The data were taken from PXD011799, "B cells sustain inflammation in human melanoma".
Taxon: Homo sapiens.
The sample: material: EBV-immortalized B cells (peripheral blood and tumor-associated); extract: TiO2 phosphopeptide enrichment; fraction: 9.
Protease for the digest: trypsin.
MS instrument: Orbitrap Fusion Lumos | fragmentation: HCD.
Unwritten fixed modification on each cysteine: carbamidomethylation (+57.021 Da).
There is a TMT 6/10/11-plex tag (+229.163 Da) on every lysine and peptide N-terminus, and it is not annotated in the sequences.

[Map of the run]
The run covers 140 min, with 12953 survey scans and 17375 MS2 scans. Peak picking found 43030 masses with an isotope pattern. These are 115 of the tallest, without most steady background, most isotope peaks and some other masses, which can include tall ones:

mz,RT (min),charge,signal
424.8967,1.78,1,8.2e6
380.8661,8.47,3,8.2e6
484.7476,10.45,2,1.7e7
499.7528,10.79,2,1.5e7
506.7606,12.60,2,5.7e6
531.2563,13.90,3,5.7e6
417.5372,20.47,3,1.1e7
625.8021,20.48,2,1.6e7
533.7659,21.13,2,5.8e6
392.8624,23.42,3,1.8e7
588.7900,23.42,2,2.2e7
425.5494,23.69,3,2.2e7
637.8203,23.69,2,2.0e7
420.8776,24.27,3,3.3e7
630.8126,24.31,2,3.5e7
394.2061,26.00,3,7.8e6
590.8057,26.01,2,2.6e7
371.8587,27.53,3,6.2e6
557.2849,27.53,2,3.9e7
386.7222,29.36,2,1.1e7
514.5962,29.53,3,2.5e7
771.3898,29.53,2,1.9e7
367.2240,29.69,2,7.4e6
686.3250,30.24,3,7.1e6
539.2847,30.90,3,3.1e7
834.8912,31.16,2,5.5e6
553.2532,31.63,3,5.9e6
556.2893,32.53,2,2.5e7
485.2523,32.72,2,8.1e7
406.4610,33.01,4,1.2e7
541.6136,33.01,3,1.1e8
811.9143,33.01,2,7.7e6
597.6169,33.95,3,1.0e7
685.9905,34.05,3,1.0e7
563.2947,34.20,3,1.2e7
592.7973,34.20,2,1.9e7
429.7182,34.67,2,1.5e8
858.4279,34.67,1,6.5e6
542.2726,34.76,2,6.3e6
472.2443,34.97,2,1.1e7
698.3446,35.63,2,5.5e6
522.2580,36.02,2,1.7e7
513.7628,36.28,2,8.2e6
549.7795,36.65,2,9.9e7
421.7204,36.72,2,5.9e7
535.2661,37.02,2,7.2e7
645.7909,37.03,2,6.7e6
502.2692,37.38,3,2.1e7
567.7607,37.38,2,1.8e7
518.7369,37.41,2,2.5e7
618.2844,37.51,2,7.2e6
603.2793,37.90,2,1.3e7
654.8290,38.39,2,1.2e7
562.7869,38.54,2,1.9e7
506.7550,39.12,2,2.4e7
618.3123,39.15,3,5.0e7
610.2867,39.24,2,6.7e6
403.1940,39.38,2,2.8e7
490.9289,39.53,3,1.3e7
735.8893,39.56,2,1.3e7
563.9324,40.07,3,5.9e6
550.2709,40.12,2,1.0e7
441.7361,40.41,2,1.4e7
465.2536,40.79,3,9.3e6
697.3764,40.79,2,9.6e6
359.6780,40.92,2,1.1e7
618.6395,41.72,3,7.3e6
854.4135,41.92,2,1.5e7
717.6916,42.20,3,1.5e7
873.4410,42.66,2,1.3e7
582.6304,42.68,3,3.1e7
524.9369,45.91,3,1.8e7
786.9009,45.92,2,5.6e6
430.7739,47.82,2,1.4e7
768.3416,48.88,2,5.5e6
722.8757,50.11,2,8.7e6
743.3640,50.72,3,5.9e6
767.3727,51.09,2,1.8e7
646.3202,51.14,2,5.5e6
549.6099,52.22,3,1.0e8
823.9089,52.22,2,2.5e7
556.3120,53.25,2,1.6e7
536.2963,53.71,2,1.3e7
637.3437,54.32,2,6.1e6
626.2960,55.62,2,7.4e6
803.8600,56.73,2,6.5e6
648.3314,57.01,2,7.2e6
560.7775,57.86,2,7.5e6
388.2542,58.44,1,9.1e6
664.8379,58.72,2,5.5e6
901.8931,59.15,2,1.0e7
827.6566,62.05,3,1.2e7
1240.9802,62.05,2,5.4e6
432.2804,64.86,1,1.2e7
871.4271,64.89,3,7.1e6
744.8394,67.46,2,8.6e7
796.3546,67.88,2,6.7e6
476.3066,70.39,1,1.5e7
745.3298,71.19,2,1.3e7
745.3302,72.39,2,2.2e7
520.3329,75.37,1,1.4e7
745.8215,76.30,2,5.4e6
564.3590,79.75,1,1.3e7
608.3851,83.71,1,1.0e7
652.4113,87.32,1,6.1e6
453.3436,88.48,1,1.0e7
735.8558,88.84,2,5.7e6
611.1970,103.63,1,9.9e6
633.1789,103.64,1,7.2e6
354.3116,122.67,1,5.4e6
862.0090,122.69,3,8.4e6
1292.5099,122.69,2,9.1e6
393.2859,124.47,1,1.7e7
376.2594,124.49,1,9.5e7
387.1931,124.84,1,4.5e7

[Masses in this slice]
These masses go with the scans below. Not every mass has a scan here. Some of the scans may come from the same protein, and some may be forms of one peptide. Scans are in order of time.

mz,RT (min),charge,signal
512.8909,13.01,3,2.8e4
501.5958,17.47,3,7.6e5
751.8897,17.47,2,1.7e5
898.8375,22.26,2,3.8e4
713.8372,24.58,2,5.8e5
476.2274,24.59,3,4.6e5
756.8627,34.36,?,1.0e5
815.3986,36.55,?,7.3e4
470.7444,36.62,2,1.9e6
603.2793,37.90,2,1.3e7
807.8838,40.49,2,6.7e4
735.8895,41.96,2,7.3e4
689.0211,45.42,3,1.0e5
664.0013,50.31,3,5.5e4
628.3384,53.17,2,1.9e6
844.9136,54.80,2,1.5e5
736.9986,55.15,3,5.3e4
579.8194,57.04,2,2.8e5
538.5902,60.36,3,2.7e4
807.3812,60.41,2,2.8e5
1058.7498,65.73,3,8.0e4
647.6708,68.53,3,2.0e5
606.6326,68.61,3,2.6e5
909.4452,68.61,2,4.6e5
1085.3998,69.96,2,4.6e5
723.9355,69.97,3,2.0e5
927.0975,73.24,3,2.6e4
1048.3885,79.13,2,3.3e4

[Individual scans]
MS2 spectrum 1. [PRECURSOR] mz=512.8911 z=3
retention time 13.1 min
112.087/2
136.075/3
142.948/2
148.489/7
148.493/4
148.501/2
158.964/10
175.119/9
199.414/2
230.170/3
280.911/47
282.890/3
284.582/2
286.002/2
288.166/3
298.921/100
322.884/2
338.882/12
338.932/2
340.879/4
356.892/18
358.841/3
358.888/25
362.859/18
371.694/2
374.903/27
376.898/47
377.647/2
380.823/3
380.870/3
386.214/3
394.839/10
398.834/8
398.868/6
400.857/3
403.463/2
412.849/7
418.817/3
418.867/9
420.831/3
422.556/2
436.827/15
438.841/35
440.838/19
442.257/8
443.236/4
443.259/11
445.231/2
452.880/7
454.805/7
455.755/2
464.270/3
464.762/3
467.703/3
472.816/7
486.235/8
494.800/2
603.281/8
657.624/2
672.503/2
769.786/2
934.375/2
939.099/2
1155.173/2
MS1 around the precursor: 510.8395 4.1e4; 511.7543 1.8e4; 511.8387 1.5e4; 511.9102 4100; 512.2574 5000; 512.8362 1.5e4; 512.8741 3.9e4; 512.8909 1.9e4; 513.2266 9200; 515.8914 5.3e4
Peptide matches: unidentified

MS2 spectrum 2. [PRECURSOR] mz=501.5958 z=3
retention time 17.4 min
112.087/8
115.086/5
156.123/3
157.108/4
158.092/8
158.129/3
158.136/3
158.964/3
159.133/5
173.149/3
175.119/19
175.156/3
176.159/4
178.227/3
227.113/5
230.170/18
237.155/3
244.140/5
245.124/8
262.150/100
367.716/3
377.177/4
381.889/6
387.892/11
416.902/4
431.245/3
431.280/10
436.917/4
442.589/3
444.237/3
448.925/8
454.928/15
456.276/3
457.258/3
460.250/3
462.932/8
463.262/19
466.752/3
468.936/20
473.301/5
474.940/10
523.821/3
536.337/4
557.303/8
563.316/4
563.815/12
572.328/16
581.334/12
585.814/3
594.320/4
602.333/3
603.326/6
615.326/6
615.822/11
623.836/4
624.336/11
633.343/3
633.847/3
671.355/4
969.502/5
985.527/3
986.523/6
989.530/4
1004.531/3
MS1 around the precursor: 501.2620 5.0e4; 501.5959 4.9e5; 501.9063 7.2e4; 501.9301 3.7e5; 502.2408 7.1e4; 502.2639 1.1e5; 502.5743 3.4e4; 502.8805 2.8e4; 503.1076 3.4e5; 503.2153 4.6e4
Peptide matches:
1) SRS(ph)KEDSR, confident
From: Transformer-2 protein homolog beta (TRA2B, P62995)
Fragment annotation:
  262.150 y2+
  468.936 prec-H3PO4+++
  175.119 y1+
  230.170 cleaved tag
  572.328 b6-H3PO4++
  112.087 imm(R-NH3)
  245.124 y2-NH3+
  158.092 y1-NH3+
  244.140 y2-H2O+
  473.301 b2+
  377.177 y3+
  157.108 y1-H2O+
  466.752 y6-H3PO4++
  602.333 int(KED)
  237.155 b2++
  456.276 b2-NH3+

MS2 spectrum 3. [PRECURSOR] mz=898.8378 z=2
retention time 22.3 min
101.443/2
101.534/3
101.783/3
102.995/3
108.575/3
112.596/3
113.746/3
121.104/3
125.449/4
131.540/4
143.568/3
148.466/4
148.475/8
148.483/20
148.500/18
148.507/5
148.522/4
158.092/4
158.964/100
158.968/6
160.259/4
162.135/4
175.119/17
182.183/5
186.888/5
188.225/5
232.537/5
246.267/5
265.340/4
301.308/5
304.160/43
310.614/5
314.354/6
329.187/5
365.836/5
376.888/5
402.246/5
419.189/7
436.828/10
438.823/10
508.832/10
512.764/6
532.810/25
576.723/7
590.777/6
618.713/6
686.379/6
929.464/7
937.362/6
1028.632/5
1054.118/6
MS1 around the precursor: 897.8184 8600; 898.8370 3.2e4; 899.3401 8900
Peptide matches:
1) ANRDQDS(ph)S(ph)DDER, fairly confident
From: DDB1- and CUL4-associated factor 8 (DCAF8, Q5TAQ9)
Fragment annotation:
  304.160 y2+
  175.119 y1+
  929.464 b6+
  419.189 y3+
  686.379 b4+
  158.092 y1-NH3+

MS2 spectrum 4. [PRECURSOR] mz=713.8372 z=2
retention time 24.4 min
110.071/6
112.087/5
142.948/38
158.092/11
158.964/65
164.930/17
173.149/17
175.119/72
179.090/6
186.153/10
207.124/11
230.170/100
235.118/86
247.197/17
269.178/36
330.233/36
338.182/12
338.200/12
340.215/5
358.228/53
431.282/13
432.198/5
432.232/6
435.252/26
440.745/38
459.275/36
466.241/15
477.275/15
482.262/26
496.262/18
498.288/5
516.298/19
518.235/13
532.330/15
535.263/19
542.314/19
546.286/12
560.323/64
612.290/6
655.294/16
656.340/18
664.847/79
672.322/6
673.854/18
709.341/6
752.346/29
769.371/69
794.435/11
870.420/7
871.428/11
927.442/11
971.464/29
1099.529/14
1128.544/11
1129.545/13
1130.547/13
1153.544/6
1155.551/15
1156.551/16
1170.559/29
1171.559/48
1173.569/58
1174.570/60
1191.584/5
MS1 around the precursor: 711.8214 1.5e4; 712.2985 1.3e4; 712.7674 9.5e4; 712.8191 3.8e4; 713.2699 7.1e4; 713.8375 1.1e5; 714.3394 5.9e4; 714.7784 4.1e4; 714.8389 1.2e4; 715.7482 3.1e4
Peptide matches:
1) QTTPHS(ph)QYR, confident
From: Pleckstrin homology domain-containing family O member 1 (PLEKHO1, Q53GL0)
Fragment annotation:
  230.170 cleaved tag
  664.847 prec-H3PO4++
  175.119 y1+
  769.371 y6-H3PO4+
  560.323 b3+
  358.228 b1+
  330.233 a1+
  459.275 b2+
  971.464 y8-H3PO4+
  535.263 y4-H3PO4+
  542.314 b3-H2O+
  496.262 b7-H3PO4++
  532.330 a3+
  466.241 y3+
  431.282 a2+
  338.182 y2+
  158.092 y1-NH3+
  794.435 b5+
  870.420 y7-H3PO4+
  672.322 y5-H3PO4+
  110.071 imm(H)
  432.232 b6-H3PO4++
  112.087 imm(R-NH3)

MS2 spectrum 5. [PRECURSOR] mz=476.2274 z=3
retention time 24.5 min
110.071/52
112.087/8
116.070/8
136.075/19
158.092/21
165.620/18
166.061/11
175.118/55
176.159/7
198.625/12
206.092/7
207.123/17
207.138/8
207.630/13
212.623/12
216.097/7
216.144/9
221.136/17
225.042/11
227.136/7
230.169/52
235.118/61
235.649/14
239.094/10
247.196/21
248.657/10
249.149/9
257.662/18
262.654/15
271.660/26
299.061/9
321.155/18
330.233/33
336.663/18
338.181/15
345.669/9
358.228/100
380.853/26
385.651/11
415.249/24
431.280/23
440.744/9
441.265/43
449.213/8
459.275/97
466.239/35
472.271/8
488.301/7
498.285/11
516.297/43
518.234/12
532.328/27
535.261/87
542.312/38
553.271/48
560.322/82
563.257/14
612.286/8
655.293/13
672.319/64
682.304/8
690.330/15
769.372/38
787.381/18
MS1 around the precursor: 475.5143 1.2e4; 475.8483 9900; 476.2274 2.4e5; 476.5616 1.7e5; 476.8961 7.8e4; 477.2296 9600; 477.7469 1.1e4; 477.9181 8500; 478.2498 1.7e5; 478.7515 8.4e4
The same neutral mass as scan 4, in a different charge state and at about the same time. Shared peaks include that scan's b1+, b2+, b3+, y1+, y2+ and y3+.
Peptide matches:
1) QTTPHS(ph)QYR, tentative
2) QTT(ph)PHSQYR, tentative
Too few site-determining ions to place the modification firmly.
From: Pleckstrin homology domain-containing family O member 1 (PLEKHO1, Q53GL0)
Fragment annotation (best match):
  358.228 b1+
  459.275 b2+
  535.261 y4-H3PO4+
  560.322 b3+
  672.319 y5-H3PO4+
  235.118 int(PH)
  175.118 y1+
  230.169 cleaved tag
  110.071 imm(H)
  441.265 b2-H2O+
  542.312 b3-H2O+
  769.372 y6-H3PO4+
  466.239 y3+
  330.233 a1+
  532.328 a3+
  431.280 a2+
  158.092 y1-NH3+
  136.075 imm(Y)
  336.663 y5-H3PO4++
  321.155 y2-NH3+
  207.123 int(PH-CO)
  338.181 y2+
  385.651 y5++
  449.213 y3-NH3+
  112.087 imm(R-NH3)

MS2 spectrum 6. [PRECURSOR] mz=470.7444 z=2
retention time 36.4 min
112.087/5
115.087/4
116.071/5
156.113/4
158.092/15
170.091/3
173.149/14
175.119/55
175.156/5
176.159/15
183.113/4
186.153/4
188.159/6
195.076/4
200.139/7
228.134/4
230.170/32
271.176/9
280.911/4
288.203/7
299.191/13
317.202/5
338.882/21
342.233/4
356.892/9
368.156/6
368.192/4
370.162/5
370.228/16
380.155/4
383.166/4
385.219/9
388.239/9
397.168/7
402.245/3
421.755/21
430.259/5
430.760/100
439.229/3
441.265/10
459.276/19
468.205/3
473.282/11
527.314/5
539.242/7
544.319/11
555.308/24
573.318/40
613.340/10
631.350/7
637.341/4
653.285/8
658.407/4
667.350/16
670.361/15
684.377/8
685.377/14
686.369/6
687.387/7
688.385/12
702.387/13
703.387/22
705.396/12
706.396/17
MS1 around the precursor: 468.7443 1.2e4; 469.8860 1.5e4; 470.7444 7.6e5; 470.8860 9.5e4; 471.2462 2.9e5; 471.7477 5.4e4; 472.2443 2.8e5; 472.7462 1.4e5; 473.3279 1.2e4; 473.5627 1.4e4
Peptide matches:
1) AT(ph)GGGIR, confident
From: Cytosolic phospholipase A2 beta (PLA2G4B, P0C869)
Fragment annotation:
  175.119 y1+
  230.170 cleaved tag
  555.308 b5-H3PO4+
  421.755 prec-H3PO4++
  158.092 y1-NH3+
  441.265 b3-H3PO4+
  271.176 y2-NH3+
  385.219 y4-NH3+
  653.285 b5+
  288.203 y2+
  539.242 b3+
  112.087 imm(R-NH3)
  228.134 int(GGI)
  402.245 y4+

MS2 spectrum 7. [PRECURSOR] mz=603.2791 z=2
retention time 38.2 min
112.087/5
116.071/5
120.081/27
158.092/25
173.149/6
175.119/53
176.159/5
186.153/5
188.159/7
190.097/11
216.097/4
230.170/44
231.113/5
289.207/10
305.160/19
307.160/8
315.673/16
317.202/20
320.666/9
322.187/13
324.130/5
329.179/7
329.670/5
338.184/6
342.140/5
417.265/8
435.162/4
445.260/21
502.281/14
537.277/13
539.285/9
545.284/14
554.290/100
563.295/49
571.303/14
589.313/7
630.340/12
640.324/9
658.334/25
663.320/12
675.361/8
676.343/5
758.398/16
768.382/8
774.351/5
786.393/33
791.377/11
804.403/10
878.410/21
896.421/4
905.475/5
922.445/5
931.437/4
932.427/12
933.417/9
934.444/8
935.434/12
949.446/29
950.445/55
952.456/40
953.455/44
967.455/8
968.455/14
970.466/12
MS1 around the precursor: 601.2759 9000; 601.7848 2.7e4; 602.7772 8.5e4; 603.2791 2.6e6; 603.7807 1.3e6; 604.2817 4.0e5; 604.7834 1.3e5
Peptide matches:
1) SQGS(ph)SQFR, leaning
2) SQGSS(ph)QFR, doubtful
Too few site-determining ions to place the modification firmly.
From: Serine/threonine-protein phosphatase 2A 56 kDa regulatory subunit alpha isoform (PPP2R5A, Q15172)
Fragment annotation (best match):
  554.290 prec-H3PO4++
  175.119 y1+
  230.170 cleaved tag
  786.393 b6-H3PO4+
  120.081 imm(F)
  658.334 b5-H3PO4+
  158.092 y1-NH3+
  445.260 b2+
  317.202 b1+
  305.160 y2-NH3+
  502.281 b3+
  571.303 b4-H3PO4+
  322.187 y2+
  537.277 y4+
  663.320 y6-H3PO4+
  791.377 y7-H3PO4+
  289.207 a1+
  417.265 a2+
  112.087 imm(R-NH3)
  216.097 int(SQ)

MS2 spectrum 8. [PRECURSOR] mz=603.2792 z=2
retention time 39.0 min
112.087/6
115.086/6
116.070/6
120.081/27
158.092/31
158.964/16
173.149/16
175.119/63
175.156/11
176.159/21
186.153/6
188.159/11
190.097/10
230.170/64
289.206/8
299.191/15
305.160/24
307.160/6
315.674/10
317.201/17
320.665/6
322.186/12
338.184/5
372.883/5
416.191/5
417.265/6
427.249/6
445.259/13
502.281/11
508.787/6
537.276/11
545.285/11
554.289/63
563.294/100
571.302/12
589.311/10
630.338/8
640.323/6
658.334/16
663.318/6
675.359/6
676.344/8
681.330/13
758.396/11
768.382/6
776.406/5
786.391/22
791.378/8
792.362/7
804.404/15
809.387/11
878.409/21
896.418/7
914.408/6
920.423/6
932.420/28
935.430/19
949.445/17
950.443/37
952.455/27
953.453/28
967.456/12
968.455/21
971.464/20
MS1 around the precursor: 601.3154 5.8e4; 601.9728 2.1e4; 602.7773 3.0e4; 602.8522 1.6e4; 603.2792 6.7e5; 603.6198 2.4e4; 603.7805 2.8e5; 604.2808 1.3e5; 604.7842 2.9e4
Peptide matches:
1) SQGS(ph)SQFR, tentative
2) SQGSS(ph)QFR, doubtful
3) S(ph)QGSSQFR, doubtful
Too few site-determining ions to place the modification firmly.
From: Serine/threonine-protein phosphatase 2A 56 kDa regulatory subunit alpha isoform (PPP2R5A, Q15172)
Fragment annotation (best match):
  230.170 cleaved tag
  554.289 prec-H3PO4++
  175.119 y1+
  158.092 y1-NH3+
  120.081 imm(F)
  305.160 y2-NH3+
  786.391 b6-H3PO4+
  317.201 b1+
  658.334 b5-H3PO4+
  445.259 b2+
  322.186 y2+
  571.302 b4-H3PO4+
  537.276 y4+
  502.281 b3+
  289.206 a1+
  791.378 y7-H3PO4+
  112.087 imm(R-NH3)
  427.249 b2-H2O+
  663.318 y6-H3PO4+
  417.265 a2+

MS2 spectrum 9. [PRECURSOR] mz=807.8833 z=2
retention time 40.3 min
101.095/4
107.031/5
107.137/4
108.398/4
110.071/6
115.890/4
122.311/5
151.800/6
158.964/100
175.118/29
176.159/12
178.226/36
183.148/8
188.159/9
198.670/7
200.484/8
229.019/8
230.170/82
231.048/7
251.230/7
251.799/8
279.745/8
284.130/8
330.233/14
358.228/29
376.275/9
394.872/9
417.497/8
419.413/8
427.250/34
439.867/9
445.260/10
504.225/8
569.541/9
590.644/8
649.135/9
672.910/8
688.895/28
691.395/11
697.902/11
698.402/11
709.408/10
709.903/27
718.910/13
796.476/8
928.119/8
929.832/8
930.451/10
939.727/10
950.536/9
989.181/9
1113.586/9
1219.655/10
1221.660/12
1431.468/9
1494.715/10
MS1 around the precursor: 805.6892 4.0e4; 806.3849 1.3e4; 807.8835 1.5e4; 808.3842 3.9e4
Peptide matches: none found

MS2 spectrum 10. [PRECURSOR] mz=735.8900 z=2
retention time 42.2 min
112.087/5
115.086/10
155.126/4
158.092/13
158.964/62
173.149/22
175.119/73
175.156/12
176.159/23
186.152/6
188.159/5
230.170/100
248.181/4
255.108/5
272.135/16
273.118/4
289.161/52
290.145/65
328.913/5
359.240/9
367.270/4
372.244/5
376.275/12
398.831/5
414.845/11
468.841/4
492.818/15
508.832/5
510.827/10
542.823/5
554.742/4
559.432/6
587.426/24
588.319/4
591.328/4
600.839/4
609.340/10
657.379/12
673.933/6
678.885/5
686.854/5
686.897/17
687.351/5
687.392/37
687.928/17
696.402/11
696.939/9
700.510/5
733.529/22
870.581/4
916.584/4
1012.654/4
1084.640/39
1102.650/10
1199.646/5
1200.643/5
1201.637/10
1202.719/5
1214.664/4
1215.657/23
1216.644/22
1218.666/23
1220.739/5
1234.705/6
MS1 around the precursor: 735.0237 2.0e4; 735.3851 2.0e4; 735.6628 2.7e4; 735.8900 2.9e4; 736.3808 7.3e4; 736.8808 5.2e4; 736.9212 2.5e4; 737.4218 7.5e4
Peptide matches: no reliable match

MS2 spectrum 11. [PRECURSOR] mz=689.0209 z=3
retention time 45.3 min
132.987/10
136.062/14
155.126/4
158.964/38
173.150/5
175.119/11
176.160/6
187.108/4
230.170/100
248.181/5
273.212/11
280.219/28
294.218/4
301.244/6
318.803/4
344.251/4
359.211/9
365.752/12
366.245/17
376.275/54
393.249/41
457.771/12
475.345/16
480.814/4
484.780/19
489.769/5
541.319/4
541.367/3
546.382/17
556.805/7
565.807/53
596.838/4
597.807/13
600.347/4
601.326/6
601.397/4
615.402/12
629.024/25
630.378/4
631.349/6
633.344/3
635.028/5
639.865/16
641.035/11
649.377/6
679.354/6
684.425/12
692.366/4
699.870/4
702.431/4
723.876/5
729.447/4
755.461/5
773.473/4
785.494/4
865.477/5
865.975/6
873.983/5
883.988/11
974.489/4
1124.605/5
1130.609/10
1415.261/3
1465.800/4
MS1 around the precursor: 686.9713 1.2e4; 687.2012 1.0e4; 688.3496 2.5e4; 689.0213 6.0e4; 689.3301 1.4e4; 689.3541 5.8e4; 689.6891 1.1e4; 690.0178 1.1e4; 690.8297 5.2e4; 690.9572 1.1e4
Peptide matches:
1) KM(ox)DETDASS(ph)AVK, fairly confident
2) KM(ox)DETDAS(ph)SAVK, doubtful
Too few site-determining ions to place the modification firmly.
From: TAR DNA-binding protein 43 (TARDBP, Q13148)
Fragment annotation (best match):
  230.170 cleaved tag
  376.275 y1+
  546.382 y3+
  475.345 y2+
  597.807 b6++
  615.402 y4-H3PO4+
  1130.609 b6-CH4SO+
  489.769 b4++
  294.218 b1++
  702.431 y5-H3PO4+
  773.473 y6-H3PO4+
  785.494 b3-CH4SO+

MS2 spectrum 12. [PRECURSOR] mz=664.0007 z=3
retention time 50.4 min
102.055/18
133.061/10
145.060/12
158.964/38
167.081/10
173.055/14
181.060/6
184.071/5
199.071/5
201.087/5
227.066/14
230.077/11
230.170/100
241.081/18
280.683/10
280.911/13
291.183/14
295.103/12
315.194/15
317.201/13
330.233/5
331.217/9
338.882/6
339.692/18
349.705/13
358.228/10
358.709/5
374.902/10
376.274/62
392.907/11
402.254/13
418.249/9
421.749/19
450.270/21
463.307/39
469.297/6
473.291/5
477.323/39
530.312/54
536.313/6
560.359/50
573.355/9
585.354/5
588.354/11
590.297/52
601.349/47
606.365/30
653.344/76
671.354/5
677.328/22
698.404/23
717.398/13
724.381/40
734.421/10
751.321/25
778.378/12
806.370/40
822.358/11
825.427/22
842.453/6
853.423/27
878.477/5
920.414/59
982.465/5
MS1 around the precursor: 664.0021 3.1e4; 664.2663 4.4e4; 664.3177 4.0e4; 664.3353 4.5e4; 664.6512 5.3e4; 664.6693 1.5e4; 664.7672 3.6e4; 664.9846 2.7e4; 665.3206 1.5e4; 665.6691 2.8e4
Peptide matches:
1) TAQALS(ph)SGSGSQETK, leaning
2) TAQALSS(ph)GSGSQETK, doubtful
3) TAQALSSGS(ph)GSQETK, doubtful
Too few site-determining ions to place the modification firmly.
From: Serine/threonine-protein kinase OSR1 (OXSR1, O95747)
Fragment annotation (best match):
  230.170 cleaved tag
  376.274 y1+
  530.312 b3+
  601.349 b4+
  477.323 y2+
  606.365 y3+
  102.055 imm(E)
  717.398 y4-NH3+
  402.254 b2+
  588.354 y3-H2O+
  734.421 y4+
  573.355 a4+
  331.217 b1+
  358.709 y4-H2O++
  878.477 y6+

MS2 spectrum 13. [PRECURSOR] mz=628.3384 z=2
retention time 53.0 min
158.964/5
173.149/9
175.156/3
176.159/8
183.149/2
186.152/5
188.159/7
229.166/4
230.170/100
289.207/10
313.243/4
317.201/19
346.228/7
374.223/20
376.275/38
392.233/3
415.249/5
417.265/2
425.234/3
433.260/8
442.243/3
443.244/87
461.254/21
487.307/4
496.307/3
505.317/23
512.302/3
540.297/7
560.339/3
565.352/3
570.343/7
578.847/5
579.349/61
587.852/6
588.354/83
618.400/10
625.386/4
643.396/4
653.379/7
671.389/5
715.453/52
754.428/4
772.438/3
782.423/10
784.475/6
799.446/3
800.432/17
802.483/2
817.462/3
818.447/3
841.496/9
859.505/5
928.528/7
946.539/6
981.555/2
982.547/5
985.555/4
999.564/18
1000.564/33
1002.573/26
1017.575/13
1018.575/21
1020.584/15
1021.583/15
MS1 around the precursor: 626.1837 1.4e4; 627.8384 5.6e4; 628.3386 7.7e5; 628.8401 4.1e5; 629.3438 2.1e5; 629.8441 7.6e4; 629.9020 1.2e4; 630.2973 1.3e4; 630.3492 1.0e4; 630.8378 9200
Peptide matches:
1) SGS(ph)PLEK, confident
From: Eukaryotic translation initiation factor 4E transporter (EIF4ENIF1, Q9NRA8)
Fragment annotation:
  230.170 cleaved tag
  443.244 b3-H3PO4+
  579.349 prec-H3PO4++
  715.453 y4+
  376.275 y1+
  505.317 y2+
  374.223 b2+
  317.201 b1+
  782.423 b6-H3PO4+
  289.207 a1+
  618.400 y3+
  841.496 y6-H3PO4+
  540.297 b4-H3PO4+
  346.228 a2+
  653.379 b5-H3PO4+
  784.475 y5-H3PO4+
  487.307 y2-H2O+

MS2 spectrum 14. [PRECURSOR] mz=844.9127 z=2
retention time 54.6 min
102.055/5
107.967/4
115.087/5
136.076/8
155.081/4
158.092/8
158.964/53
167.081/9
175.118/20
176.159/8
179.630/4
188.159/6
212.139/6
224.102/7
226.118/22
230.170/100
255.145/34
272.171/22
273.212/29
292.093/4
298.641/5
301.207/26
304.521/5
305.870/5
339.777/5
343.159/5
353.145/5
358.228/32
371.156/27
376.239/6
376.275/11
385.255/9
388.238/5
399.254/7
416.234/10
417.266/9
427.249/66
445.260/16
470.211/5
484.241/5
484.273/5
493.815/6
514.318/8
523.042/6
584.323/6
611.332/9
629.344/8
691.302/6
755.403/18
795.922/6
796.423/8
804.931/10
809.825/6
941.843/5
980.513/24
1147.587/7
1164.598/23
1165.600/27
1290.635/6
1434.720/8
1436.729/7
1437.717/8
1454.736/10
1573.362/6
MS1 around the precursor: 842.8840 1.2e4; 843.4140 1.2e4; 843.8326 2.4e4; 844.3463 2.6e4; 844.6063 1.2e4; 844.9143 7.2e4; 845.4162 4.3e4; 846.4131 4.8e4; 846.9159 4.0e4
Peptide matches:
1) AGS(ph)PSPQPSGELPR, fairly confident
From: Rho GTPase-activating protein 45 (ARHGAP45, Q92619)
Fragment annotation:
  230.170 cleaved tag
  427.249 b3-H3PO4+
  255.145 y2-NH3+
  358.228 b2+
  273.212 a1+
  1165.600 y11+ iso1
  371.156 int(PSGE)
  301.207 b1+
  980.513 y9+
  1164.598 y11+
  226.118 int(PQ)
  272.171 y2+
  175.118 y1+
  755.403 y7+
  611.332 b5-H3PO4+
  385.255 y3+
  158.092 y1-NH3+
  796.423 prec-H3PO4++ iso1
  691.302 b5-H2O+
  1290.635 y13-H3PO4+
  795.922 prec-H3PO4++
  484.241 int(PSGEL)
  102.055 imm(E)

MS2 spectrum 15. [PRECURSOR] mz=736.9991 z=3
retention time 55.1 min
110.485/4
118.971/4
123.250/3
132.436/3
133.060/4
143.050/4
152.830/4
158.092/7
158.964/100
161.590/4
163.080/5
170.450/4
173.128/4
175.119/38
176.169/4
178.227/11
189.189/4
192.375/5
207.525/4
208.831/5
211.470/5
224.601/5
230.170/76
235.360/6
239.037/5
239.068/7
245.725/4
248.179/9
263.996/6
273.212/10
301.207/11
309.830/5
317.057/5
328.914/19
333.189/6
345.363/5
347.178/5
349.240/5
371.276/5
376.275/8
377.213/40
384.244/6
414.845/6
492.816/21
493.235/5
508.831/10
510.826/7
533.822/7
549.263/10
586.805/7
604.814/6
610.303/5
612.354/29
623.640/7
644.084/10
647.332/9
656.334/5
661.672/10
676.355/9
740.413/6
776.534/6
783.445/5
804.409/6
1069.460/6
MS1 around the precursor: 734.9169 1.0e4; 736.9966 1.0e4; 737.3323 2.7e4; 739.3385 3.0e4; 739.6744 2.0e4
Peptide matches:
1) AM(ox)LDQLM(ox)GTS(ph)RDGDTTR, leaning
2) AM(ox)LDQLM(ox)GT(ph)SRDGDTTR, doubtful
Too few site-determining ions to place the modification firmly.
From: Putative RNA-binding protein Luc7-like 2 (LUC7L2, Q9Y383)
Fragment annotation (best match):
  230.170 cleaved tag
  377.213 y3+
  175.119 y1+
  612.354 b4-CH4SO+
  301.207 b1+
  273.212 a1+
  549.263 y5+
  676.355 b4+
  158.092 y1-NH3+
  804.409 b5+
  740.413 b5-CH4SO+
  384.244 b2-CH4SO+

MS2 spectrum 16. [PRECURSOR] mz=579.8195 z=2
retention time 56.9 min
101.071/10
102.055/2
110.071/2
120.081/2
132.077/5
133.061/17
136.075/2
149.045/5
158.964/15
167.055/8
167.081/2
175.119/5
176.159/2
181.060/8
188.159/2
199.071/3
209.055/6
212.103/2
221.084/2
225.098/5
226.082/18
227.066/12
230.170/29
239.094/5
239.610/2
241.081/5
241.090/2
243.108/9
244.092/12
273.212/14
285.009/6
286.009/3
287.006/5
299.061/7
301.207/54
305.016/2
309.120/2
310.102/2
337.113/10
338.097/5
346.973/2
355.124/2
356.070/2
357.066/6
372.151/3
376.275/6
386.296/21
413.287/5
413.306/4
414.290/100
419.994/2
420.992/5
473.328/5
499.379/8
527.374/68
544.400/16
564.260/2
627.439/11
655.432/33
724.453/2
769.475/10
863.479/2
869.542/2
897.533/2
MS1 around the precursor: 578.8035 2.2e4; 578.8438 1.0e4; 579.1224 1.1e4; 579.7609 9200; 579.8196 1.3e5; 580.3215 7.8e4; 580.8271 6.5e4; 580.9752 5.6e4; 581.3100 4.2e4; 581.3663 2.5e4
Peptide matches:
1) AILQNQEN, confident
From: DNA dC->dU-editing enzyme APOBEC-3G (APOBEC3G, Q9HC16)
Fragment annotation:
  414.290 b2+
  527.374 b3+
  301.207 b1+
  655.432 b4+
  230.170 cleaved tag
  386.296 a2+
  133.061 y1+
  273.212 a1+
  244.092 y2-H2O+
  627.439 a4+
  769.475 b5+
  101.071 imm(Q)
  243.108 int(QN)
  499.379 a3+
  372.151 y3-H2O+
  897.533 b6+
  869.542 a6+
  102.055 imm(E)

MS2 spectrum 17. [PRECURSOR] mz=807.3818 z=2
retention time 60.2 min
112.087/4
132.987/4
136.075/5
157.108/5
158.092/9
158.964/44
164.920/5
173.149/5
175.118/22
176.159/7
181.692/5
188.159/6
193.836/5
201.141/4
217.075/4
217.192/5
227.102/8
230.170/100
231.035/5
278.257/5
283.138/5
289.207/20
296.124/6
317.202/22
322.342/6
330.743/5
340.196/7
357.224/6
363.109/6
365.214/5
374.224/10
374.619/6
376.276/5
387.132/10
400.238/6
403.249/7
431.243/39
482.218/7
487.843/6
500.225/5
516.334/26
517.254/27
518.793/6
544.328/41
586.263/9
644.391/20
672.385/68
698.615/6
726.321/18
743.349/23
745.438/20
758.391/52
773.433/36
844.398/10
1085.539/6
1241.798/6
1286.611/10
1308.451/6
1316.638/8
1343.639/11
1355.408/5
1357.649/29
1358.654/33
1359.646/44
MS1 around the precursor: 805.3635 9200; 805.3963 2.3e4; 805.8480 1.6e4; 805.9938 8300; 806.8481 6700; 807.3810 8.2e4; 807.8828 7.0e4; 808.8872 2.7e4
Peptide matches:
1) SGGLQTPECLS(ph)R, confident
From: Forkhead box protein K1 (FOXK1, P85037)
Fragment annotation:
  230.170 cleaved tag
  672.385 b5+
  758.391 prec-H3PO4++
  544.328 b4+
  431.243 b3+
  773.433 b6+
  517.254 y4-H3PO4+
  516.334 a4+
  743.349 y6-H3PO4+
  175.118 y1+
  317.202 b1+
  745.438 a6+
  644.391 a5+
  289.207 a1+
  844.398 y7-H3PO4+
  387.132 int(PEC)
  374.224 b2+
  158.092 y1-NH3+
  227.102 int(PE)
  403.249 a3+
  1085.539 y9-H3PO4+
  357.224 y3-H3PO4+
  157.108 y1-H2O+
  112.087 imm(R-NH3)

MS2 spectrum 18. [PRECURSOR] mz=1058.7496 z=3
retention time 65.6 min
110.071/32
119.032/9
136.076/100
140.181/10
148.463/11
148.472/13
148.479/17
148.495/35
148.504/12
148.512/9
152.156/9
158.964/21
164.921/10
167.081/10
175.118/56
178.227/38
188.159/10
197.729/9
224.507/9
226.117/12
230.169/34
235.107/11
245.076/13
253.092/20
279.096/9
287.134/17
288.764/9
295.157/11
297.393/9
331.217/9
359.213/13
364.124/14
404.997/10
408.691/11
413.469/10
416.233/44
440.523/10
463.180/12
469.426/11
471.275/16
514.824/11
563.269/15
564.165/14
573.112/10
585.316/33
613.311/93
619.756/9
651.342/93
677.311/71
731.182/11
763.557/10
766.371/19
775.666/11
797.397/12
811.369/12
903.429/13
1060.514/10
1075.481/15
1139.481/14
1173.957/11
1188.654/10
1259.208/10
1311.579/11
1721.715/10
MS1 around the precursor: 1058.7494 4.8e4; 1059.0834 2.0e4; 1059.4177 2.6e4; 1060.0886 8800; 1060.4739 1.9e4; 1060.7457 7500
Peptide matches:
1) EGM(ox)NPSYDEY(ph)ADSDEDQHDAYLER, tentative
2) EGM(ox)NPSYDEYADS(ph)DEDQHDAYLER, doubtful
3) EGM(ox)NPS(ph)YDEYADSDEDQHDAYLER, doubtful
Too few site-determining ions to place the modification firmly.
From: FACT complex subunit SSRP1 (SSRP1, Q08945)
Fragment annotation (best match):
  136.076 imm(Y)
  651.342 y5+
  613.311 b4-CH4SO+
  677.311 b4+
  175.118 y1+
  416.233 b2+
  230.169 cleaved tag
  110.071 imm(H)
  766.371 y6+
  287.134 y2-NH3+
  1075.481 b8-CH4SO+
  563.269 b3+
  1139.481 b8+
  903.429 y7+
  359.213 b1+
  797.397 b6-CH4SO+
  463.180 int(PSYD)
  331.217 a1+

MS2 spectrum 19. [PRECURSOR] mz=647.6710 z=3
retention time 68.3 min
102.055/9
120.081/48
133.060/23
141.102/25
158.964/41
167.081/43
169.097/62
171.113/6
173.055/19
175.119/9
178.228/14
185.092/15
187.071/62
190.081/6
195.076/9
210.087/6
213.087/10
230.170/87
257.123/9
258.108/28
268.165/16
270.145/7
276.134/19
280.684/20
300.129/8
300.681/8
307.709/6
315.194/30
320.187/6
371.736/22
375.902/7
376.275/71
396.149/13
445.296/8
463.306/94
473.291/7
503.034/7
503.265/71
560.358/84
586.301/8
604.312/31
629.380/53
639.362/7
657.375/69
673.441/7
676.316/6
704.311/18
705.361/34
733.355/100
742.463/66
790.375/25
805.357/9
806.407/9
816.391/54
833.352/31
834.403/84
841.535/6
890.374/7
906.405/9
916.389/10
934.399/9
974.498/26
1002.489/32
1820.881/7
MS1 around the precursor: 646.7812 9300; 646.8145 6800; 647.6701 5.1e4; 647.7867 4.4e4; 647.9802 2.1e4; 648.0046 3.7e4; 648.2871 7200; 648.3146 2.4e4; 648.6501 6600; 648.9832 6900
Peptide matches:
1) GTDTQTPAVLS(ph)PSK as its M+1 isotope, leaning
From: 28S rRNA (cytosine(4447)-C(5))-methyltransferase (NOP2, P46087), if the peptide is right
Fragment annotation:
  463.306 y2+
  230.170 cleaved tag
  560.358 y3+
  376.275 y1+
  503.265 b3+
  742.463 y5-H3PO4+
  816.391 b6-NH3+
  629.380 y4-H3PO4+
  604.312 b4+
  315.194 y4-H3PO4++
  371.736 y5-H3PO4++
  280.684 y3++
  268.165 int(PAV)
  445.296 y2-H2O+
  586.301 b4-H2O+
  270.145 int(TPA)
  841.535 y6-H3PO4+

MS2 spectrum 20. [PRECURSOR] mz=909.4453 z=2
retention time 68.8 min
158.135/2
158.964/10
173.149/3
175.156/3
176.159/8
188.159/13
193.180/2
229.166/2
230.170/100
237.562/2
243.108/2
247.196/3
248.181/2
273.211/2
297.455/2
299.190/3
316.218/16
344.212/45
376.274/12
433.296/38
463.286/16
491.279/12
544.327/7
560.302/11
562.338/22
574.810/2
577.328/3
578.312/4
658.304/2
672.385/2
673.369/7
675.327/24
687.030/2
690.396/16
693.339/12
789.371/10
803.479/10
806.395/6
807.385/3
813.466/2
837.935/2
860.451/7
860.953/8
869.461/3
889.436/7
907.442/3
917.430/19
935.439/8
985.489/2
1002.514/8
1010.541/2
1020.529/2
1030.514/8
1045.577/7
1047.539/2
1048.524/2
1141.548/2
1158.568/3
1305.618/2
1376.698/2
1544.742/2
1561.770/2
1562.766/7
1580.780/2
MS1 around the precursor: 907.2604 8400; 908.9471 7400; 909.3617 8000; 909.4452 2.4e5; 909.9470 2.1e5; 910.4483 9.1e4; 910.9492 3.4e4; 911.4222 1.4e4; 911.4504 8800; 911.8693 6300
Peptide matches:
1) NFS(ph)DNQLQEGK, confident
From: Transgelin-2 (TAGLN2, P37802)
Fragment annotation:
  230.170 cleaved tag
  344.212 b1+
  433.296 y2+
  675.327 b4-H3PO4+
  562.338 y3+
  917.430 b6-H3PO4+
  690.396 y4+
  316.218 a1+
  463.286 a2+
  491.279 b2+
  376.274 y1+
  560.302 b3-H3PO4+
  789.371 b5-H3PO4+
  803.479 y5+
  1030.514 b7-H3PO4+
  860.953 prec-H3PO4++ iso1
  544.327 y3-H2O+
  673.369 y4-NH3+
  860.451 prec-H3PO4++
  1045.577 y7+
  1158.568 b8-H3PO4+
  672.385 y4-H2O+
  1376.698 y10-H3PO4+
  243.108 int(NQ)

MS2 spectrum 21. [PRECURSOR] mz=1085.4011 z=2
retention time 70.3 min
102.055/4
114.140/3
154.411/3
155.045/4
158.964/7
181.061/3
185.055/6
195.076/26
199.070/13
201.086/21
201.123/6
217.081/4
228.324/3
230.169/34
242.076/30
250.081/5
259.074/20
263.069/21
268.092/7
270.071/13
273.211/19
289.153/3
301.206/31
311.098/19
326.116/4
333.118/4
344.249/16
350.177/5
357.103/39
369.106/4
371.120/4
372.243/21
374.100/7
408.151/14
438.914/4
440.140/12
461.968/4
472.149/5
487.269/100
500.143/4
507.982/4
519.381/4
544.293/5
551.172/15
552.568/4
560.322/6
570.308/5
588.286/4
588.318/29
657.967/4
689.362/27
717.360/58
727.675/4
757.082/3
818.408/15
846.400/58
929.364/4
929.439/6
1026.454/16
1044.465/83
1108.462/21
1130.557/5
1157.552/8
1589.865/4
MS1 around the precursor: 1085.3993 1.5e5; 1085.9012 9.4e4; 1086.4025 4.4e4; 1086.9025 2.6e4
Peptide matches:
1) AADTEEM(ox)DIEM(ox)DS(ph)GDEA, fairly confident
From: Methyl-CpG-binding domain protein 2 (MBD2, Q9UBB5)
Fragment annotation:
  487.269 b3+
  1044.465 b8-CH4SO+
  717.360 b5+
  846.400 b6+
  230.169 cleaved tag
  301.206 b1+
  588.318 b4+
  689.362 a5+
  201.086 y2-H2O+
  372.243 b2+
  263.069 int(M(ox)D)
  1108.462 b8+
  273.211 a1+
  344.249 a2+
  818.408 a6+
  199.070 int(DT-H2O)
  1157.552 b9-CH4SO+
  560.322 a4+
  929.439 b7-CH4SO+
  570.308 b4-H2O+
  102.055 imm(E)
  217.081 int(DT)

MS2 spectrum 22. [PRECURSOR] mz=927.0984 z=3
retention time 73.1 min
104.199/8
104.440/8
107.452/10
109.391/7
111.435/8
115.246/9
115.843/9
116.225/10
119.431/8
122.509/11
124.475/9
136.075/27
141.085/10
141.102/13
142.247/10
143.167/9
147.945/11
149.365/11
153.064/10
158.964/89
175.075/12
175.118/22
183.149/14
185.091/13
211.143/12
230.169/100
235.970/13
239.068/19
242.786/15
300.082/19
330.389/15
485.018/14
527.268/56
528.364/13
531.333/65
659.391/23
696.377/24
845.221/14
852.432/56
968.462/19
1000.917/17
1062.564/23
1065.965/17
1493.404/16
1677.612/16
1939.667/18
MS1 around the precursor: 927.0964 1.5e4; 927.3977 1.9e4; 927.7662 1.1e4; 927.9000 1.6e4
Peptide matches:
1) STLQDS(ph)DEYSNPAPLPLDQHSR, leaning
2) STLQDSDEY(ph)SNPAPLPLDQHSR, doubtful
3) STLQDSDEYS(ph)NPAPLPLDQHSR, doubtful
Too few site-determining ions to place the modification firmly.
From: Leupaxin (LPXN, O60711)
Fragment annotation (best match):
  230.169 cleaved tag
  531.333 b3+
  852.432 y7+
  527.268 y4+
  136.075 imm(Y)
  1062.564 y9+
  659.391 b4+
  175.118 y1+

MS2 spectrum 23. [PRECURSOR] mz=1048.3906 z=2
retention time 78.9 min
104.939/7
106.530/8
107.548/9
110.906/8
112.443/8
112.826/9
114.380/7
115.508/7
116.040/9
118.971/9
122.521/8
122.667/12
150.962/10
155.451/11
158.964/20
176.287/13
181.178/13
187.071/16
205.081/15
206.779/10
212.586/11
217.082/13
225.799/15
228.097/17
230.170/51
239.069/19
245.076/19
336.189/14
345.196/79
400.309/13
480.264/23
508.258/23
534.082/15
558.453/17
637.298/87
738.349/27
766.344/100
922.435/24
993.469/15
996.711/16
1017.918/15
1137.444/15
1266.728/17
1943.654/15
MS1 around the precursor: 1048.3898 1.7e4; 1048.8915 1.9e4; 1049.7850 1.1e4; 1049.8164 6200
Peptide matches:
1) DYEEVGADS(ph)ADGEDEGE, fairly confident
From: Tubulin alpha-1C chain (TUBA1C, Q9BQE3)
Fragment annotation:
  766.344 b4+
  637.298 b3+
  345.196 b1+
  230.170 cleaved tag
  738.349 a4+
  922.435 b6+
  480.264 a2+
  508.258 b2+
  245.076 int(ED)
  187.071 y2-H2O+
  205.081 y2+
  993.469 b7+
  217.082 int(ED-CO)

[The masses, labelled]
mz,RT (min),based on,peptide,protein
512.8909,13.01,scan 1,unlabelled,-
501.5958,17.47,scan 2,SRS(ph)KEDSR,TRA2B
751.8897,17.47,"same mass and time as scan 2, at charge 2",SRS(ph)KEDSR,TRA2B
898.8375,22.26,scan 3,ANRDQDS(ph)S(ph)DDER,DCAF8
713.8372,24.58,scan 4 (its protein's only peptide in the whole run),QTTPHS(ph)QYR,PLEKHO1 (rests on one peptide)
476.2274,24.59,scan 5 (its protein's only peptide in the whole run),QTTPHS(ph)QYR (site uncertain),PLEKHO1 (rests on one peptide)
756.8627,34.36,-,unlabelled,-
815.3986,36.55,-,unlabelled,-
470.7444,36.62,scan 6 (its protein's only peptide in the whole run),AT(ph)GGGIR,PLA2G4B (rests on one peptide)
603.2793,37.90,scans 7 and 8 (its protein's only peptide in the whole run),SQGS(ph)SQFR (site uncertain),PPP2R5A (rests on one peptide)
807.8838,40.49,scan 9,unlabelled,-
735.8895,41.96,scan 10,unlabelled,-
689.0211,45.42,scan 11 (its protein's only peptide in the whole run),KM(ox)DETDASS(ph)AVK (site uncertain),TARDBP (rests on one peptide)
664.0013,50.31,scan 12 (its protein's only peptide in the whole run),TAQALS(ph)SGSGSQETK (site uncertain),OXSR1 (rests on one peptide)
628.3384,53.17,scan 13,SGS(ph)PLEK,EIF4ENIF1
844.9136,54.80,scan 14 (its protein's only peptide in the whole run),AGS(ph)PSPQPSGELPR,ARHGAP45 (rests on one peptide)
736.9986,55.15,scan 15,AM(ox)LDQLM(ox)GTS(ph)RDGDTTR (site uncertain),LUC7L2
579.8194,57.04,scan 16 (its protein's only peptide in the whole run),AILQNQEN,APOBEC3G (rests on one peptide)
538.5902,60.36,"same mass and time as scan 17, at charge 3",SGGLQTPECLS(ph)R,FOXK1
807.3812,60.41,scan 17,SGGLQTPECLS(ph)R,FOXK1
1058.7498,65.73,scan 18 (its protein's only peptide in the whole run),EGM(ox)NPSYDEY(ph)ADSDEDQHDAYLER (site uncertain),SSRP1 (rests on one peptide)
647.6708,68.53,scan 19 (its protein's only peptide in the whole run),GTDTQTPAVLS(ph)PSK as its M+1 isotope (uncertain),"NOP2, if the peptide is right (rests on one peptide)"
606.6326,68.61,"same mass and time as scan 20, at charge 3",NFS(ph)DNQLQEGK,TAGLN2
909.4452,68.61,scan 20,NFS(ph)DNQLQEGK,TAGLN2
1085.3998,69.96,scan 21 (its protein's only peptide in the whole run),AADTEEM(ox)DIEM(ox)DS(ph)GDEA,MBD2 (rests on one peptide)
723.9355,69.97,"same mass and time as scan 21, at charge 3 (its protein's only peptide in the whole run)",AADTEEM(ox)DIEM(ox)DS(ph)GDEA,MBD2 (rests on one peptide)
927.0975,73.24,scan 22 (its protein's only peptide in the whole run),STLQDS(ph)DEYSNPAPLPLDQHSR (site uncertain),LPXN (rests on one peptide)
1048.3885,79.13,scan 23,DYEEVGADS(ph)ADGEDEGE,TUBA1C